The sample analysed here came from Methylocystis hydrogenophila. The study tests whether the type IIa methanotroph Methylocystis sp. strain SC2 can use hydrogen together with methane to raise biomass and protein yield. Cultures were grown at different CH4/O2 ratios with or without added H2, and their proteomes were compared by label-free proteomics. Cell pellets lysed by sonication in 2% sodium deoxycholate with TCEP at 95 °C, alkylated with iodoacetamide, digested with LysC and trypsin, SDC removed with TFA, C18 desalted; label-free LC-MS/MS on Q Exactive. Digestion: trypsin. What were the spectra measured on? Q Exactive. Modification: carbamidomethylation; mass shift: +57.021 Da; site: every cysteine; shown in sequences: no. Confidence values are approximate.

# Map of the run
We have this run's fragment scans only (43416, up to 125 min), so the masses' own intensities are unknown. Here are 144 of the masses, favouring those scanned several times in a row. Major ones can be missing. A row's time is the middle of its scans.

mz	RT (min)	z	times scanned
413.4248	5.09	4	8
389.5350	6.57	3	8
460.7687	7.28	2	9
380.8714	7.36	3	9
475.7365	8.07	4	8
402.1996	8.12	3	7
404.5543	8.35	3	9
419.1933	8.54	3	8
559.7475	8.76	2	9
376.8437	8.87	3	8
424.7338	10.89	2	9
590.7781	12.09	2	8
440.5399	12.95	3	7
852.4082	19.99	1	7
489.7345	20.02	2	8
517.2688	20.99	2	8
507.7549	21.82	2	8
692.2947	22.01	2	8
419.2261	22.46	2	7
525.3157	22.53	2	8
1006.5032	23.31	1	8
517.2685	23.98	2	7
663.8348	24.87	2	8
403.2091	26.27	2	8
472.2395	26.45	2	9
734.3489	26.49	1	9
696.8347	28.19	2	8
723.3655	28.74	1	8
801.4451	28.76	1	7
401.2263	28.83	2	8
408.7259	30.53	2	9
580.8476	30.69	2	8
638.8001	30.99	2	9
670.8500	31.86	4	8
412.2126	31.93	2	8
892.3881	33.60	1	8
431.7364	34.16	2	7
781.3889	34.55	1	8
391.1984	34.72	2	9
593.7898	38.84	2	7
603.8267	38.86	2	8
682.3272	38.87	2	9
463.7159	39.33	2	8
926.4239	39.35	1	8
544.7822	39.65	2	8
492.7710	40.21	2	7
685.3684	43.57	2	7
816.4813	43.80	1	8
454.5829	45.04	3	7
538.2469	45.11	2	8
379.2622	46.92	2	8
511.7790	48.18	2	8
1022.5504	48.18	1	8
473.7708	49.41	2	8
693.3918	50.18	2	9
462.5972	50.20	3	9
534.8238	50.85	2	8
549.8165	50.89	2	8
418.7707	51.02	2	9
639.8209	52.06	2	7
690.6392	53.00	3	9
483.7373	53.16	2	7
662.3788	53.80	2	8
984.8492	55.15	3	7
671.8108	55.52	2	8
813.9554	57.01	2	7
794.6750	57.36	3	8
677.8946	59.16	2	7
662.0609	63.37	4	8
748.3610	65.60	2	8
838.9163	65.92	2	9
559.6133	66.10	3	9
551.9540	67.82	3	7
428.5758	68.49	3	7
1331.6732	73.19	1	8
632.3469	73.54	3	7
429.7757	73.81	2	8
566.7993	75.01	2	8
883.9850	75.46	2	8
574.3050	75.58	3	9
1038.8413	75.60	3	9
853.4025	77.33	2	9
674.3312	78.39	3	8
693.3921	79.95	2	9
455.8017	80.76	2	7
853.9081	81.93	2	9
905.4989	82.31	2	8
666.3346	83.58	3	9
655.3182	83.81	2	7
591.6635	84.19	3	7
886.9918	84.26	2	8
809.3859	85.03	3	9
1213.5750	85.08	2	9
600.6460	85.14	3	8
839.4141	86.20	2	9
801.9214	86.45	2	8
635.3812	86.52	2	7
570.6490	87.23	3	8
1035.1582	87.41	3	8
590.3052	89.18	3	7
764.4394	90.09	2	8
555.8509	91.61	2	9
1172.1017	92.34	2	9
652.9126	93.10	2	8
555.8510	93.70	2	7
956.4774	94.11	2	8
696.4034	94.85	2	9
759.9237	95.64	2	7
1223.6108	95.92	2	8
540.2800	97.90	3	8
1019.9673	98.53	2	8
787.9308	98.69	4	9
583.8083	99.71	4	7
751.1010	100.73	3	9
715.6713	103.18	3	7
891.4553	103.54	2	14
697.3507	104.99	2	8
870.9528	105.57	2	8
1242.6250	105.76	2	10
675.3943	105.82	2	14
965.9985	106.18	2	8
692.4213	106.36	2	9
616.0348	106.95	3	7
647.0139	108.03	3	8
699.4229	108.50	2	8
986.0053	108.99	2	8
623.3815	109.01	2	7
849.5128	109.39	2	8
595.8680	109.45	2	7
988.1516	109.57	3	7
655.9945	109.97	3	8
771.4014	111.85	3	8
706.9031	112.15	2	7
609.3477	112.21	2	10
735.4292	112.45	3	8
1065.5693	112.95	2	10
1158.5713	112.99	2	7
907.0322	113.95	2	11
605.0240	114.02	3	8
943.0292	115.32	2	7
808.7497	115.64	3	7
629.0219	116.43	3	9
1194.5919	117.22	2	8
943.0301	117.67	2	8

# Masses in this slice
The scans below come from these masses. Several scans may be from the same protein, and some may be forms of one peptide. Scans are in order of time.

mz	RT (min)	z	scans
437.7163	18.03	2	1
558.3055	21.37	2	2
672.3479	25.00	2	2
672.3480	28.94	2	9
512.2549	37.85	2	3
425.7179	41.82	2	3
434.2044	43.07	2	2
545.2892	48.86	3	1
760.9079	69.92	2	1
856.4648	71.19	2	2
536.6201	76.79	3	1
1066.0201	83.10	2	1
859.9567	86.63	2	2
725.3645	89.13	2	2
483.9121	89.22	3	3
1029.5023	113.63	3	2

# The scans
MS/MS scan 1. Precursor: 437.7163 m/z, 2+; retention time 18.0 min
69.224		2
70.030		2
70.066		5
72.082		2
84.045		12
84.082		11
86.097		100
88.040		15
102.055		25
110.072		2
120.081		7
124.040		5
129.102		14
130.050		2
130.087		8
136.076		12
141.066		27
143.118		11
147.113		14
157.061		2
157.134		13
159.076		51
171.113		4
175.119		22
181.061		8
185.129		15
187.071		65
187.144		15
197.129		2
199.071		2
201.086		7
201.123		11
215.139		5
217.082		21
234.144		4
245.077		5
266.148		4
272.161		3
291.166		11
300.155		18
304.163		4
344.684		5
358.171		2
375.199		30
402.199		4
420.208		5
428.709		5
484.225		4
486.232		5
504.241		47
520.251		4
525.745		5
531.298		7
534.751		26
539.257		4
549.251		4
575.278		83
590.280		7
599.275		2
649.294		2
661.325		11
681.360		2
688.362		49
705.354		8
Matched peaks:
- 175.119: y1+ +R
- 304.163: y2+ +E
- 375.199: y3+ +A
- 504.241: y4+ +E
- 575.278: y5+ +A
- 688.362: y6+ +L
- 344.684: y6++
- 187.071: b2+ +GE
- 300.155: b3+ +L
- 358.171: y3-NH3+
- 486.232: y4-H2O+
- 159.076: a2+
- 272.161: a3+
- 428.709: precursor-H2O++
- 157.134: LA-CO internal
- 185.129: LA internal
- 201.086: AE internal
- 84.045: imm. E-H2O
- 86.097: imm. L/I
- 102.055: imm. E
Best hit: GELAEAER
Reliability: very high, 99%
Protein: ATP synthase subunit b (atpF, A0ABX6EFT6, Methylocystis rosea)

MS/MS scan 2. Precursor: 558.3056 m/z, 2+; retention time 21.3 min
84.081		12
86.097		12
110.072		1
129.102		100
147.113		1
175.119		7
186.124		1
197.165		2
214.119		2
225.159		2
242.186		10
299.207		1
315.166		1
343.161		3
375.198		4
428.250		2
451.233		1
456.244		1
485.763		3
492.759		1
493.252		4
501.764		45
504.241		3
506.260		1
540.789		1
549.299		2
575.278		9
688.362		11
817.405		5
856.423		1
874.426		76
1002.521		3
Relative to scan 1, this peptide measures about 241.18 Da heavier. The peaks in common include that scan's y1+, y3+, y4+, y5+ and y6+. Moved by the same mass: that scan's b2+ to 428.250 (b4+ here).
Matched peaks:
- 175.119: y1+ +R
- 375.198: y3+ +AE
- 504.241: y4+ +E
- 575.278: y5+ +A
- 688.362: y6+ +L
- 817.405: y7+ +E
- 874.426: y8+ +G
- 1002.521: y9+ +K
- 501.764: y9++
- 242.186: b2+ +IK
- 299.207: b3+ +G
- 428.250: b4+ +E
- 856.423: y8-H2O+
- 492.759: y9-H2O++
- 493.252: y9-NH3++
- 225.159: b2-NH3+
- 549.299: precursor-H2O++
- 186.124: KG internal
- 315.166: KGE internal
- 84.081: imm. K-NH3
- 86.097: imm. L/I
Best hit: IKGELAEAER
Reliability: very high, 99%
Protein: ATP synthase subunit b (atpF, A0ABX6EFT6, Methylocystis rosea)

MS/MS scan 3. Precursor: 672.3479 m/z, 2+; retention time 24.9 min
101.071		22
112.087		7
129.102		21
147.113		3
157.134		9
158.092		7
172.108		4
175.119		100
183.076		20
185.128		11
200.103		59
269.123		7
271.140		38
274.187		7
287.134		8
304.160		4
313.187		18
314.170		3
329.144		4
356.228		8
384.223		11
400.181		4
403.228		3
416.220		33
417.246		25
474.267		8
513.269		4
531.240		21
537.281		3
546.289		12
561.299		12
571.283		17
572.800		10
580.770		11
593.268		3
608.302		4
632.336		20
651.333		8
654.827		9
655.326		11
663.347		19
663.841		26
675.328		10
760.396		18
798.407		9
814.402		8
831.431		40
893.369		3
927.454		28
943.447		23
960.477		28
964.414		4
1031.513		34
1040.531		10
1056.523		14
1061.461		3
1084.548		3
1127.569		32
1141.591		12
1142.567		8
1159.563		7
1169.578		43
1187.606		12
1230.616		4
Matched peaks:
- 175.119: y1+ +R
- 274.187: y2+ +V
- 403.228: y3+ +E
- 474.267: y4+ +A
- 561.299: y5+ +S
- 632.336: y6+ +A
- 760.396: y7+ +Q
- 831.431: y8+ +A
- 416.220: y8++
- 960.477: y9+ +E
- 1031.513: y10+ +A
- 1159.563: y11+ +Q
- 1230.616: y12+ +A
- 185.128: b2+ +IA
- 313.187: b3+ +Q
- 384.223: b4+ +A
- 513.269: b5+ +E
- 1169.578: b12+
- 158.092: y1-NH3+
- 814.402: y8-NH3+
- 943.447: y9-NH3+
- 571.283: y11-H2O++
- 157.134: a2+
- 356.228: a4+
- 1141.591: a12+
- 663.347: precursor-H2O++
- 663.841: precursor-NH3++
- 269.123: QAS-H2O internal
- 287.134: QAS internal
- 329.144: QAE internal
- 400.181: AQAE internal
- 101.071: imm. Q
- 112.087: imm. R-NH3
Best hit: IAQAEAQASAEVR
Reliability: very high, 99%
Protein: ATP synthase subunit b (atpF, A0ABX6EFT6, Methylocystis rosea)
Apparently also in the isolation window: AQAIEREEIER (2+, m/z 672.35): b2+ 200.103, b3+ 271.140, y2+ 304.160, y3+ 417.246, y4+ 546.289, y5+ 675.328, b7+ 798.407, b8+ 927.454, b9+ 1040.531

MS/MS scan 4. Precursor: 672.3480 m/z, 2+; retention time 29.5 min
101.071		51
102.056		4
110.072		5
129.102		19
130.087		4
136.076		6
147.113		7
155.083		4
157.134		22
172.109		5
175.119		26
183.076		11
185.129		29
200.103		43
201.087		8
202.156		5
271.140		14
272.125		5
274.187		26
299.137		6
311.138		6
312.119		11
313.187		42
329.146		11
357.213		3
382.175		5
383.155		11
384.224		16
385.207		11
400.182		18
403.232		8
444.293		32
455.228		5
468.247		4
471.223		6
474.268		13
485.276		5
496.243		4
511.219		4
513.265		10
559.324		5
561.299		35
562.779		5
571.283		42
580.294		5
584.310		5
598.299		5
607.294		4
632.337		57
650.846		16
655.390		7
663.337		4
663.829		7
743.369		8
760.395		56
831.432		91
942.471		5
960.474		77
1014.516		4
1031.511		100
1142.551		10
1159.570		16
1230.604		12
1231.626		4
Same precursor as scan 3, but 5 min later. Shared peaks include scan 3's y5+, y6+, y7+, y8+, y9+, y10+, y11+ and y12+.
Matched peaks:
- 175.119: y1+ +R
- 274.187: y2+ +V
- 403.232: y3+ +E
- 474.268: y4+ +A
- 561.299: y5+ +S
- 632.337: y6+ +A
- 760.395: y7+ +Q
- 831.432: y8+ +A
- 960.474: y9+ +E
- 1031.511: y10+ +A
- 1159.570: y11+ +Q
- 580.294: y11++
- 1230.604: y12+ +A
- 185.129: b2+ +IA
- 313.187: b3+ +Q
- 384.224: b4+ +A
- 513.265: b5+ +E
- 584.310: b6+ +A
- 743.369: y7-NH3+
- 942.471: y9-H2O+
- 1142.551: y11-NH3+
- 571.283: y11-H2O++
- 607.294: y12-NH3++
- 496.243: b5-NH3+
- 157.134: a2+
- 172.109: AQ-CO internal
- 183.076: AE-H2O internal
- 200.103: AQ internal
- 201.087: AE internal
- 271.140: AQA internal
- 272.125: AEA internal
- 329.146: QAE internal
- 400.182: AQAE internal
- 101.071: imm. Q
- 102.056: imm. E
Best hit: IAQAEAQASAEVR
Reliability: very high, 99%
Protein: ATP synthase subunit b (atpF, A0ABX6EFT6, Methylocystis rosea)

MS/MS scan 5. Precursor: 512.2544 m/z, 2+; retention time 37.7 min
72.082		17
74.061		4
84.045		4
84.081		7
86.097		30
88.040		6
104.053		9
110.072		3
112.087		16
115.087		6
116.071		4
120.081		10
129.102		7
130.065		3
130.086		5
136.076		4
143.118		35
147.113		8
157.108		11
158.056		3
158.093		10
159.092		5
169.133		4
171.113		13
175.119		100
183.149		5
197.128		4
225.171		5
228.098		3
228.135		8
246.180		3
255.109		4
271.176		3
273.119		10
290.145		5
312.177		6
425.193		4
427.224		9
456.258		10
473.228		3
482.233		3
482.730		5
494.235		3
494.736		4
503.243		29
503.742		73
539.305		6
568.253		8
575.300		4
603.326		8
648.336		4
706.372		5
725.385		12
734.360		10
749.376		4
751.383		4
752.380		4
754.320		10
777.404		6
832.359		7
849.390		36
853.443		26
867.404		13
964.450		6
Matched peaks:
- 175.119: y1+ +R
- 290.145: y2+ +D
- 568.253: y4+ +FM
- 754.320: y6+ +GE
- 867.404: y7+ +L
- 456.258: b4+
- 603.326: b5+ +F
- 734.360: b6+ +M
- 849.390: b7+ +D
- 425.193: b7++
- 157.108: y1-H2O+
- 158.093: y1-NH3+
- 273.119: y2-NH3+
- 832.359: b7-NH3+
- 706.372: a6+
- 503.243: precursor-H2O++
- 503.742: precursor-NH3++
- 143.118: LG-CO internal
- 171.113: LG internal
- 84.045: imm. E-H2O
- 86.097: imm. L/I
- 88.040: imm. D
- 104.053: imm. M
- 112.087: imm. R-NH3
- 120.081: imm. F
Best hit: RLGEFMDR
Reliability: very high, 99%
Protein: ATP synthase subunit b (atpF, A0ABX6EFT6, Methylocystis rosea)

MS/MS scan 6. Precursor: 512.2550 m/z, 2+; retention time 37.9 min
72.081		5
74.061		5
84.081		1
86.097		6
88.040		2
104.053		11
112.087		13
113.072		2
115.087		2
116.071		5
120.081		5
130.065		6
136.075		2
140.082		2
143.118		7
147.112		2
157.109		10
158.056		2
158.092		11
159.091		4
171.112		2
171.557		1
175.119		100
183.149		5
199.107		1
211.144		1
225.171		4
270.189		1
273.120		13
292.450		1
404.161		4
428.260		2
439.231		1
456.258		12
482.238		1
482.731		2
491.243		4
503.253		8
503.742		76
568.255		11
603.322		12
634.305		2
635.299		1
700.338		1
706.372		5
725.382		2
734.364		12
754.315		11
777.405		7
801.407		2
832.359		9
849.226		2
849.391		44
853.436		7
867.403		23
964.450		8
Same precursor as scan 5 and at about the same time. Shared peaks include that scan's b4+, b5+, b6+, b7+, y1+, y4+, y6+ and y7+.
Matched peaks:
- 175.119: y1+ +R
- 568.255: y4+ +FMD
- 754.315: y6+ +GE
- 867.403: y7+ +L
- 270.189: b2+ +RL
- 456.258: b4+ +GE
- 603.322: b5+ +F
- 734.364: b6+ +M
- 849.391: b7+ +D
- 157.109: y1-H2O+
- 158.092: y1-NH3+
- 273.120: y2-NH3+
- 404.161: y3-NH3+
- 439.231: b4-NH3+
- 832.359: b7-NH3+
- 428.260: a4+
- 706.372: a6+
- 503.253: precursor-H2O++
- 503.742: precursor-NH3++
- 143.118: LG-CO internal
- 171.112: LG internal
- 86.097: imm. L/I
- 88.040: imm. D
- 104.053: imm. M
- 112.087: imm. R-NH3
- 120.081: imm. F
Best hit: RLGEFMDR
Reliability: very high, 99%
Protein: ATP synthase subunit b (atpF, A0ABX6EFT6, Methylocystis rosea)

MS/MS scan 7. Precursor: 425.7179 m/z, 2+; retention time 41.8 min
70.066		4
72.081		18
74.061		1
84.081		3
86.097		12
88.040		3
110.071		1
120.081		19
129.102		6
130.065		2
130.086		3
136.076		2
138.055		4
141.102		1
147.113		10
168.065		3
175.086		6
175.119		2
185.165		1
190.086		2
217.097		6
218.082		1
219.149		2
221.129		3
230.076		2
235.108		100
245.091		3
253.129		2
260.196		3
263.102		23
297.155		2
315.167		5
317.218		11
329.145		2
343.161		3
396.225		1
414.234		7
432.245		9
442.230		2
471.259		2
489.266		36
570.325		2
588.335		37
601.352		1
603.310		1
Matched peaks:
- 147.113: y1+ +K
- 260.196: y2+ +I
- 317.218: y3+ +G
- 432.245: y4+ +D
- 489.266: y5+ +G
- 588.335: y6+ +V
- 263.102: b2+ +DF
- 129.102: y1-H2O+
- 130.086: y1-NH3+
- 414.234: y4-H2O+
- 471.259: y5-H2O+
- 570.325: y6-H2O+
- 245.091: b2-H2O+
- 88.040: a1+
- 235.108: a2+
- 230.076: GDG internal
- 329.145: VGDG internal
- 343.161: GDGI internal
- 72.081: imm. V
- 84.081: imm. K-NH3
- 86.097: imm. L/I
- 120.081: imm. F
Best hit: DFVGDGIK
Reliability: very high, 99%
Protein: ATP synthase subunit b (atpF, A0ABX6EFT6, Methylocystis rosea)

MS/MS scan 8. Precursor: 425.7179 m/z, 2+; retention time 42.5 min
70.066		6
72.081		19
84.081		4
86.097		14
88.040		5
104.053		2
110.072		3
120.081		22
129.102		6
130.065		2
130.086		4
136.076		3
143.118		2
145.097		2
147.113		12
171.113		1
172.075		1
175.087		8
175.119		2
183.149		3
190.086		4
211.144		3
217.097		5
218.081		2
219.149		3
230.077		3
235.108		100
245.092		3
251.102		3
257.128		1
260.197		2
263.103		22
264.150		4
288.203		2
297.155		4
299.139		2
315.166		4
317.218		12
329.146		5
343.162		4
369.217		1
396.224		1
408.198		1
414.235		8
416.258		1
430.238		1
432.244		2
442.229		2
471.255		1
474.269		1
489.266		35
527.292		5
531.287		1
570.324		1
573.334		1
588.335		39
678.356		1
Same precursor as scan 7. The peaks in common include that scan's b2+, y1+, y2+, y3+, y4+, y5+ and y6+.
Matched peaks:
- 147.113: y1+ +K
- 260.197: y2+ +I
- 317.218: y3+ +G
- 432.244: y4+ +D
- 489.266: y5+ +G
- 588.335: y6+ +V
- 263.103: b2+ +DF
- 129.102: y1-H2O+
- 130.086: y1-NH3+
- 414.235: y4-H2O+
- 471.255: y5-H2O+
- 570.324: y6-H2O+
- 245.092: b2-H2O+
- 88.040: a1+
- 235.108: a2+
- 143.118: GI-CO internal
- 171.113: GI internal
- 230.077: GDG internal
- 329.146: VGDG internal
- 343.162: GDGI internal
- 72.081: imm. V
- 84.081: imm. K-NH3
- 86.097: imm. L/I
- 120.081: imm. F
Best hit: DFVGDGIK
Reliability: very high, 99%
Protein: ATP synthase subunit b (atpF, A0ABX6EFT6, Methylocystis rosea)

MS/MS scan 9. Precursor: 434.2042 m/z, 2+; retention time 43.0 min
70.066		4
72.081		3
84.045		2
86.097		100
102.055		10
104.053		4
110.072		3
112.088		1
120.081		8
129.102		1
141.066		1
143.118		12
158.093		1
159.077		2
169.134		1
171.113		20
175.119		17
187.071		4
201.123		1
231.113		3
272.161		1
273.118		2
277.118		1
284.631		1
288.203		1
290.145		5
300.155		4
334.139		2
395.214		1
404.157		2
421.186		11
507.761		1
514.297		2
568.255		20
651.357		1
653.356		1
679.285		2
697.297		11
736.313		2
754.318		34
Against scan 5, this peptide measures about 156.10 Da lighter. Shared peaks include scan 5's y1+, y2+, y4+ and y6+. Shifted by that mass: that scan's b4+ to 300.155 (b3+ here).
Matched peaks:
- 175.119: y1+ +R
- 290.145: y2+ +D
- 421.186: y3+ +M
- 568.255: y4+ +F
- 284.631: y4++
- 697.297: y5+ +E
- 754.318: y6+ +G
- 171.113: b2+ +LG
- 300.155: b3+ +E
- 158.093: y1-NH3+
- 273.118: y2-NH3+
- 404.157: y3-NH3+
- 679.285: y5-H2O+
- 736.313: y6-H2O+
- 143.118: a2+
- 272.161: a3+
- 159.077: GE-CO internal
- 187.071: GE internal
- 277.118: EF internal
- 334.139: GEF internal
- 84.045: imm. E-H2O
- 86.097: imm. L/I
- 102.055: imm. E
- 104.053: imm. M
- 112.088: imm. R-NH3
- 120.081: imm. F
Best hit: LGEFMDR
Reliability: very high, 99%
Protein: ATP synthase subunit b (atpF, A0ABX6EFT6, Methylocystis rosea)

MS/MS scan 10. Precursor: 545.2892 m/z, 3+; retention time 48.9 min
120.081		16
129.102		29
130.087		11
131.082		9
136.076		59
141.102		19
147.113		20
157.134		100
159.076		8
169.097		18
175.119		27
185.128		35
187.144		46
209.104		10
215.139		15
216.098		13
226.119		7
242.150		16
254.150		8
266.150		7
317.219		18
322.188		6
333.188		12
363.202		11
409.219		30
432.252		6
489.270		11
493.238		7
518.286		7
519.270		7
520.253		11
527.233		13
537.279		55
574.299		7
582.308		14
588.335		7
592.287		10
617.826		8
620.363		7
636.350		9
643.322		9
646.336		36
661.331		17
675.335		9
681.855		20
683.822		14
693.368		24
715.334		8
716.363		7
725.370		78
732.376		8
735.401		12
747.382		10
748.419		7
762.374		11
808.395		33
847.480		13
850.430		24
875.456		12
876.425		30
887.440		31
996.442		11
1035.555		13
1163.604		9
Relative to scan 7, this peptide measures about 783.42 Da heavier. Recurring here: scan 7's y1+, y3+, y5+ and y6+.
Matched peaks:
- 147.113: y1+ +K
- 317.219: y3+ +GI
- 489.270: y5+ +GD
- 588.335: y6+ +V
- 735.401: y7+ +F
- 850.430: y8+ +D
- 1035.555: y10+ +GK
- 1163.604: y12+ +GA
- 582.308: y12++
- 617.826: y13++ +A
- 646.336: y14++ +G
- 681.855: y15++ +A
- 725.370: y16++ +S
- 185.128: b2+ +AL
- 129.102: y1-H2O+
- 130.087: y1-NH3+
- 716.363: y16-H2O++
- 254.150: b3-H2O+
- 157.134: a2+
- 216.098: SAG internal
- 120.081: imm. F
Best hit: ALSAGAGAGKDFVGDGIK
Reliability: very high, 99%
Protein: ATP synthase subunit b (atpF, A0ABX6EFT6, Methylocystis rosea)
Apparently also in the isolation window: APPPPGGSYDGVQSFR (3+, m/z 544.60): b2+ 169.097, y1+ 175.119, b3+ 266.150, y2+ 322.188, b4+ 363.202, y3+ 409.219, y4+ 537.279, b7+ 574.299, y5+ 636.350, b8+ 661.331, y6+ 693.368, y7+ 808.395, b11+ 996.442

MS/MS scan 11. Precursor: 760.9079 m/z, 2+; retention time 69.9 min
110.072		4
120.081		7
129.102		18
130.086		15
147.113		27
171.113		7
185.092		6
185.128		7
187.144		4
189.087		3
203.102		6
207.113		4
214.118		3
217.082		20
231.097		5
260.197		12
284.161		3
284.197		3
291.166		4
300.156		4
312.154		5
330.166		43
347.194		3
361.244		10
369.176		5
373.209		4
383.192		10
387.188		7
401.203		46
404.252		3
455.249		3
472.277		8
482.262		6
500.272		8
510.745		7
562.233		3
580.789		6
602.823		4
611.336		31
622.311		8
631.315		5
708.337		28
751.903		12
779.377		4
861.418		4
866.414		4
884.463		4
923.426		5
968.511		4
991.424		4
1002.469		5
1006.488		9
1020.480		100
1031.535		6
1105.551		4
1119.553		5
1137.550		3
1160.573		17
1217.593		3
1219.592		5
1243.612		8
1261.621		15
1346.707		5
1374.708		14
Matched peaks: -
Best hit: unidentified
Part of the spectrum fits: SELAVPGSAPGMFEK (2+, m/z 760.37): y1+ 147.113, b2+ 217.082, b3+ 330.166, b4+ 401.203, b5+ 500.272, y6+ 708.337, y7+ 779.377, y9+ 923.426, y10+ 1020.480, y11+ 1119.553

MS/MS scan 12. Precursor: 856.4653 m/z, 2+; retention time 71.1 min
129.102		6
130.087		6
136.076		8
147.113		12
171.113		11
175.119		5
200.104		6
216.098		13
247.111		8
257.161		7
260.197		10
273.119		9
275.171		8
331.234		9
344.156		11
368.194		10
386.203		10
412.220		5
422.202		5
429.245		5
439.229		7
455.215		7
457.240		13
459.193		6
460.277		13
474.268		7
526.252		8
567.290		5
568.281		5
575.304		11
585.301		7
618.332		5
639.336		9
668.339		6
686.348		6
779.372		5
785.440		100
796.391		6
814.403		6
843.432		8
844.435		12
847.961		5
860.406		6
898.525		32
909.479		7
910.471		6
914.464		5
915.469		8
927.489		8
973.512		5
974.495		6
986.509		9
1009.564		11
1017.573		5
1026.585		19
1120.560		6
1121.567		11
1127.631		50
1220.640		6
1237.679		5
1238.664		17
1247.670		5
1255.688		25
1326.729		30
Matched peaks: -
Best hit: unknown

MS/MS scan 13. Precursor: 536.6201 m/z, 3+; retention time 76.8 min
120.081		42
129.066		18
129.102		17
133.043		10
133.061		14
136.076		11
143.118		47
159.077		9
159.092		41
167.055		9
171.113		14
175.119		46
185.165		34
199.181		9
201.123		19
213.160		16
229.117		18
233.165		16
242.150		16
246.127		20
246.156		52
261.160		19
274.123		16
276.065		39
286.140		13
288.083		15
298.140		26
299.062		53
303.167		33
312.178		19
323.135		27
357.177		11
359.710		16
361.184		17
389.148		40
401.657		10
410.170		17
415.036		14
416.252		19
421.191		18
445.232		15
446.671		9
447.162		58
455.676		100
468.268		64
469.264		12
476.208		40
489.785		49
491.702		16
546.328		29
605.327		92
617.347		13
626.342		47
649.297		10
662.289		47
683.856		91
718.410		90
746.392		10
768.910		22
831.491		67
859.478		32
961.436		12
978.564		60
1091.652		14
Matched peaks:
- 175.119: y1+ +R
- 312.178: y2+ +H
- 468.268: y4+ +GV
- 605.327: y5+ +H
- 303.167: y5++
- 718.410: y6+ +I
- 359.710: y6++
- 831.491: y7+ +I
- 416.252: y7++
- 978.564: y8+ +F
- 489.785: y8++
- 1091.652: y9+ +L
- 546.328: y9++
- 626.342: y10++ +C
- 683.856: y11++ +D
- 768.910: y13++ +GL
- 129.066: b2+ +AG
- 242.150: b3+ +L
- 357.177: b4+ +D
- 143.118: GL-CO internal
- 171.113: GL internal
- 201.123: LD-CO internal
- 229.117: LD internal
- 233.165: LF-CO internal
- 246.127: CL-CO internal
- 261.160: LF internal
- 274.123: CL internal
- 276.065: DC internal
- 286.140: GLD internal
- 389.148: LDC internal
- 421.191: CLF internal
- 120.081: imm. F
- 133.043: imm. C(cam)
Best hit: AGLDCLFIIHGVHR
Reliability: very high, 99%
Protein: TIGR01459 family HAD-type hydrolase (F7D13_09285, A0ABX6EHU1, Methylocystis rosea)

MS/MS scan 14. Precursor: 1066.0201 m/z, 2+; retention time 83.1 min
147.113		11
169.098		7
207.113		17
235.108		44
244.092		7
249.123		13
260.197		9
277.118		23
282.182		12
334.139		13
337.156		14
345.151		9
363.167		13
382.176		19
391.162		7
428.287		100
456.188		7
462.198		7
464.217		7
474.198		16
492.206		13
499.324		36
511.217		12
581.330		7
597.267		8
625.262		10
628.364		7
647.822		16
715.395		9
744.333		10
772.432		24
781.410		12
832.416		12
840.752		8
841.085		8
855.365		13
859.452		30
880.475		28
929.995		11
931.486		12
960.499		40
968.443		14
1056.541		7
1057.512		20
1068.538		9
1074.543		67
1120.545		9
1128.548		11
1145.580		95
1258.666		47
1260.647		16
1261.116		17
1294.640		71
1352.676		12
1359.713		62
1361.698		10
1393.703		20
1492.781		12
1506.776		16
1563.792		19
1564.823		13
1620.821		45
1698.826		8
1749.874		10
Matched peaks: -
Best hit: not identified
Part of the spectrum fits: FTGGEPSPLASGDDQIMVVPEHVEAEQISR (3+, m/z 1065.85): b2+ 249.123, b4+ 363.167, b5+ 492.206, y7+ 832.416, y8+ 931.486, y9+ 1068.538, y11+ 1294.640, y12+ 1393.703, y13+ 1492.781

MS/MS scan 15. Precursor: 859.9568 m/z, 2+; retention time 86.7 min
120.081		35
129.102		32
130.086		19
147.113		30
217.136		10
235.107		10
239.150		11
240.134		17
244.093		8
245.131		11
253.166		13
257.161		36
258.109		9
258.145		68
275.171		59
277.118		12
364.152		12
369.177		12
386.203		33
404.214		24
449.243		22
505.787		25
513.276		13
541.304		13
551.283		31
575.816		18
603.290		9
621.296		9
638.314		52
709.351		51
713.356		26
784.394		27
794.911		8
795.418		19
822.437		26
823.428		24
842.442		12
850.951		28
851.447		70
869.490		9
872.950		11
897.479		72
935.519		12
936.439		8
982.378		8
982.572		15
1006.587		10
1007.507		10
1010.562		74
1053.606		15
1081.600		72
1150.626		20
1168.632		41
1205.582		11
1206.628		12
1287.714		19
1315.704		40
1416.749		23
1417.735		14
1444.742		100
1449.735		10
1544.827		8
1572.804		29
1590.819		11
Matched peaks:
- 147.113: y1+ +K
- 275.171: y2+ +Q
- 404.214: y3+ +E
- 551.283: y4+ +F
- 638.314: y5+ +S
- 709.351: y6+ +A
- 822.437: y7+ +L
- 935.519: y8+ +L
- 1206.628: y11+ +AEA
- 1449.735: y13+ +NE
- 513.276: b4+
- 713.356: b6+ +AE
- 784.394: b7+ +A
- 897.479: b8+ +L
- 449.243: b8++
- 1010.562: b9+ +L
- 505.787: b9++
- 1081.600: b10+ +A
- 541.304: b10++
- 1168.632: b11+ +S
- 1315.704: b12+ +F
- 1444.742: b13+ +E
- 1572.804: b14+ +Q
- 129.102: y1-H2O+
- 130.086: y1-NH3+
- 257.161: y2-H2O+
- 258.145: y2-NH3+
- 386.203: y3-H2O+
- 253.166: b2-NH3+
- 1150.626: b11-H2O+
- 575.816: b11-H2O++
- 869.490: a8+
- 982.572: a9+
- 1053.606: a10+
- 1416.749: a13+
- 850.951: precursor-H2O++
- 851.447: precursor-NH3++
- 235.107: SF internal
- 244.093: NE internal
- 258.109: EQ internal
- 277.118: FE internal
- 364.152: SFE internal
- 120.081: imm. F
Best hit: LRNEAEALLASFEQK
Reliability: very high, 99%
Protein: ATP synthase subunit b (atpF, A0ABX6EFT6, Methylocystis rosea)

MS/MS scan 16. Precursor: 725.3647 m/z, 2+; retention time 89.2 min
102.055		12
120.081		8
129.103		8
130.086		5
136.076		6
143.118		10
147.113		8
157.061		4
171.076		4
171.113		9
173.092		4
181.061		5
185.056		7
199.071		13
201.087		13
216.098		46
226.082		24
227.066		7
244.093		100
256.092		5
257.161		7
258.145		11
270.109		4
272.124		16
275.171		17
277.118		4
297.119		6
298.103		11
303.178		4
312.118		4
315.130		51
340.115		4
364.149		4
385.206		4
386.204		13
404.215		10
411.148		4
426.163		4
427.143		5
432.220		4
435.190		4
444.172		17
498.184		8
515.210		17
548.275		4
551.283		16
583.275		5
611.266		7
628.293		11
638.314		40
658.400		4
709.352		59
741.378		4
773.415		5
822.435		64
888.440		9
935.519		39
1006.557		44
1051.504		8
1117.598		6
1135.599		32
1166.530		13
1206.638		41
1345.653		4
Against scan 15, the neutral mass is about 269.18 Da lighter. Recurring here: that scan's y2+, y3+, y4+, y5+, y6+, y7+, y8+ and y11+. Shifted by that mass: that scan's b4+ to 244.093 (b2+ here), b6+ to 444.172 (b4+ here), b7+ to 515.210 (b5+ here), b8+ to 628.293 (b6+ here), b9+ to 741.378 (b7+ here).
Matched peaks:
- 147.113: y1+ +K
- 275.171: y2+ +Q
- 404.215: y3+ +E
- 551.283: y4+ +F
- 638.314: y5+ +S
- 709.352: y6+ +A
- 822.435: y7+ +L
- 935.519: y8+ +L
- 1006.557: y9+ +A
- 1135.599: y10+ +E
- 1206.638: y11+ +A
- 244.093: b2+ +NE
- 315.130: b3+ +A
- 444.172: b4+ +E
- 515.210: b5+ +A
- 628.293: b6+ +L
- 741.378: b7+ +L
- 129.103: y1-H2O+
- 130.086: y1-NH3+
- 257.161: y2-H2O+
- 258.145: y2-NH3+
- 386.204: y3-H2O+
- 1117.598: y10-H2O+
- 226.082: b2-H2O+
- 227.066: b2-NH3+
- 297.119: b3-H2O+
- 298.103: b3-NH3+
- 426.163: b4-H2O+
- 427.143: b4-NH3+
- 498.184: b5-NH3+
- 611.266: b6-NH3+
- 216.098: a2+
- 173.092: EA-CO internal
- 201.087: EA internal
- 272.124: AEA internal
- 277.118: FE internal
- 364.149: SFE internal
- 385.206: AEAL internal
- 435.190: ASFE internal
- 102.055: imm. E
- 120.081: imm. F
Best hit: NEAEALLASFEQK
Reliability: very high, 99%
Protein: ATP synthase subunit b (atpF, A0ABX6EFT6, Methylocystis rosea)

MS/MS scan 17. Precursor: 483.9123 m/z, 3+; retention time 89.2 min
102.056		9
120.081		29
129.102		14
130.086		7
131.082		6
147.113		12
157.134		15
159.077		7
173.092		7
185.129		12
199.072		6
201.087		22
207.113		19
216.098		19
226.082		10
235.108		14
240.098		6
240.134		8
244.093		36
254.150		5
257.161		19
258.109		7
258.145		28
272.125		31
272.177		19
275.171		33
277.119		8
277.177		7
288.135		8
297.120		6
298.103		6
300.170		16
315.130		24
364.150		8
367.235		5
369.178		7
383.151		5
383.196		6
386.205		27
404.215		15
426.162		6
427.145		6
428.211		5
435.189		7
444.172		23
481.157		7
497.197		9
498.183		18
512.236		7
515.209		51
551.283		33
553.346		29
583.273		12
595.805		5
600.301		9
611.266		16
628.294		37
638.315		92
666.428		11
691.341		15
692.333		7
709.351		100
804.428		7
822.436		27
The same neutral mass as scan 16, at another charge and at about the same time. The peaks in common include scan 16's b6+, y1+, y2+, y3+, y4+, y5+, y6+ and y7+.
Matched peaks:
- 147.113: y1+ +K
- 275.171: y2+ +Q
- 404.215: y3+ +E
- 551.283: y4+ +F
- 638.315: y5+ +S
- 709.351: y6+ +A
- 822.436: y7+ +L
- 244.093: b2+ +NE
- 315.130: b3+ +A
- 444.172: b4+ +E
- 515.209: b5+ +A
- 628.294: b6+ +L
- 129.102: y1-H2O+
- 130.086: y1-NH3+
- 257.161: y2-H2O+
- 258.145: y2-NH3+
- 386.205: y3-H2O+
- 691.341: y6-H2O+
- 804.428: y7-H2O+
- 226.082: b2-H2O+
- 297.120: b3-H2O+
- 298.103: b3-NH3+
- 426.162: b4-H2O+
- 427.145: b4-NH3+
- 497.197: b5-H2O+
- 498.183: b5-NH3+
- 611.266: b6-NH3+
- 216.098: a2+
- 600.301: a6+
- 131.082: AS-CO internal
- 157.134: AL-CO internal
- 159.077: AS internal
- 173.092: EA-CO internal
- 185.129: AL internal
- 201.087: EA internal
- 207.113: SF-CO internal
- 235.108: SF internal
- 240.098: EQ-H2O internal
- 258.109: EQ internal
- 272.125: AEA internal
- 277.119: FE internal
- 364.150: SFE internal
- 435.189: ASFE internal
- 102.056: imm. E
- 120.081: imm. F
Best hit: NEAEALLASFEQK
Reliability: very high, 99%
Protein: ATP synthase subunit b (atpF, A0ABX6EFT6, Methylocystis rosea)

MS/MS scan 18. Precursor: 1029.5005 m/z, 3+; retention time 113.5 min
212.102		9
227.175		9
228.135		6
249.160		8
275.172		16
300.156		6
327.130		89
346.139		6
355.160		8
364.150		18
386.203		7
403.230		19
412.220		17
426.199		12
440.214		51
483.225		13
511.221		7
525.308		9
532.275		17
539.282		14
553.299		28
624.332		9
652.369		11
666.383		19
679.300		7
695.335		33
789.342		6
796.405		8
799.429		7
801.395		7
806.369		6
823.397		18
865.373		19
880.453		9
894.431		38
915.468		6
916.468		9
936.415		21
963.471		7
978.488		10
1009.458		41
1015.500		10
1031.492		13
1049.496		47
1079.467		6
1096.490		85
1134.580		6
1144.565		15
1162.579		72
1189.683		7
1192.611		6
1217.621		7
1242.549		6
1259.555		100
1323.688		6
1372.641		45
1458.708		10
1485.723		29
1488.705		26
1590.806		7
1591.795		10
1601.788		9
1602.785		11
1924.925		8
Matched peaks: -
Best hit: no confident match

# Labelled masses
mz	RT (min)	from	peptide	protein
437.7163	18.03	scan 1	GELAEAER	atpF
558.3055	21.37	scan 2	IKGELAEAER	atpF
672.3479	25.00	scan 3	IAQAEAQASAEVR	atpF
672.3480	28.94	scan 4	IAQAEAQASAEVR	atpF
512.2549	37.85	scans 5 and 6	RLGEFMDR	atpF
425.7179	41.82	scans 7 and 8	DFVGDGIK	atpF
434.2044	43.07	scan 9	LGEFMDR	atpF
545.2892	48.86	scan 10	ALSAGAGAGKDFVGDGIK	atpF
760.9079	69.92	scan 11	not assigned	-
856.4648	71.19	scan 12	not assigned	-
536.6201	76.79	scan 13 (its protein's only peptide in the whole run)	AGLDCLFIIHGVHR	TIGR01459 family HAD-type hydrolase (A0ABX6EHU1) (rests on one peptide)
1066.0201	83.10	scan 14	not assigned	-
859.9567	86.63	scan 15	LRNEAEALLASFEQK	atpF
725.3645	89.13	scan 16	NEAEALLASFEQK	atpF
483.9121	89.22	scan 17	NEAEALLASFEQK	atpF
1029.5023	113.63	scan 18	not assigned	-

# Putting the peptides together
- Scans 1, 2, 3, 4, 5, 6, 7, 8, 9, 10, 15, 16 and 17: 9 peptides of ATP synthase subunit b (atpF, A0ABX6EFT6, Methylocystis rosea). These scans cover residues 40-64, 93-100, 109-121 and 135-152 of its 159 residues.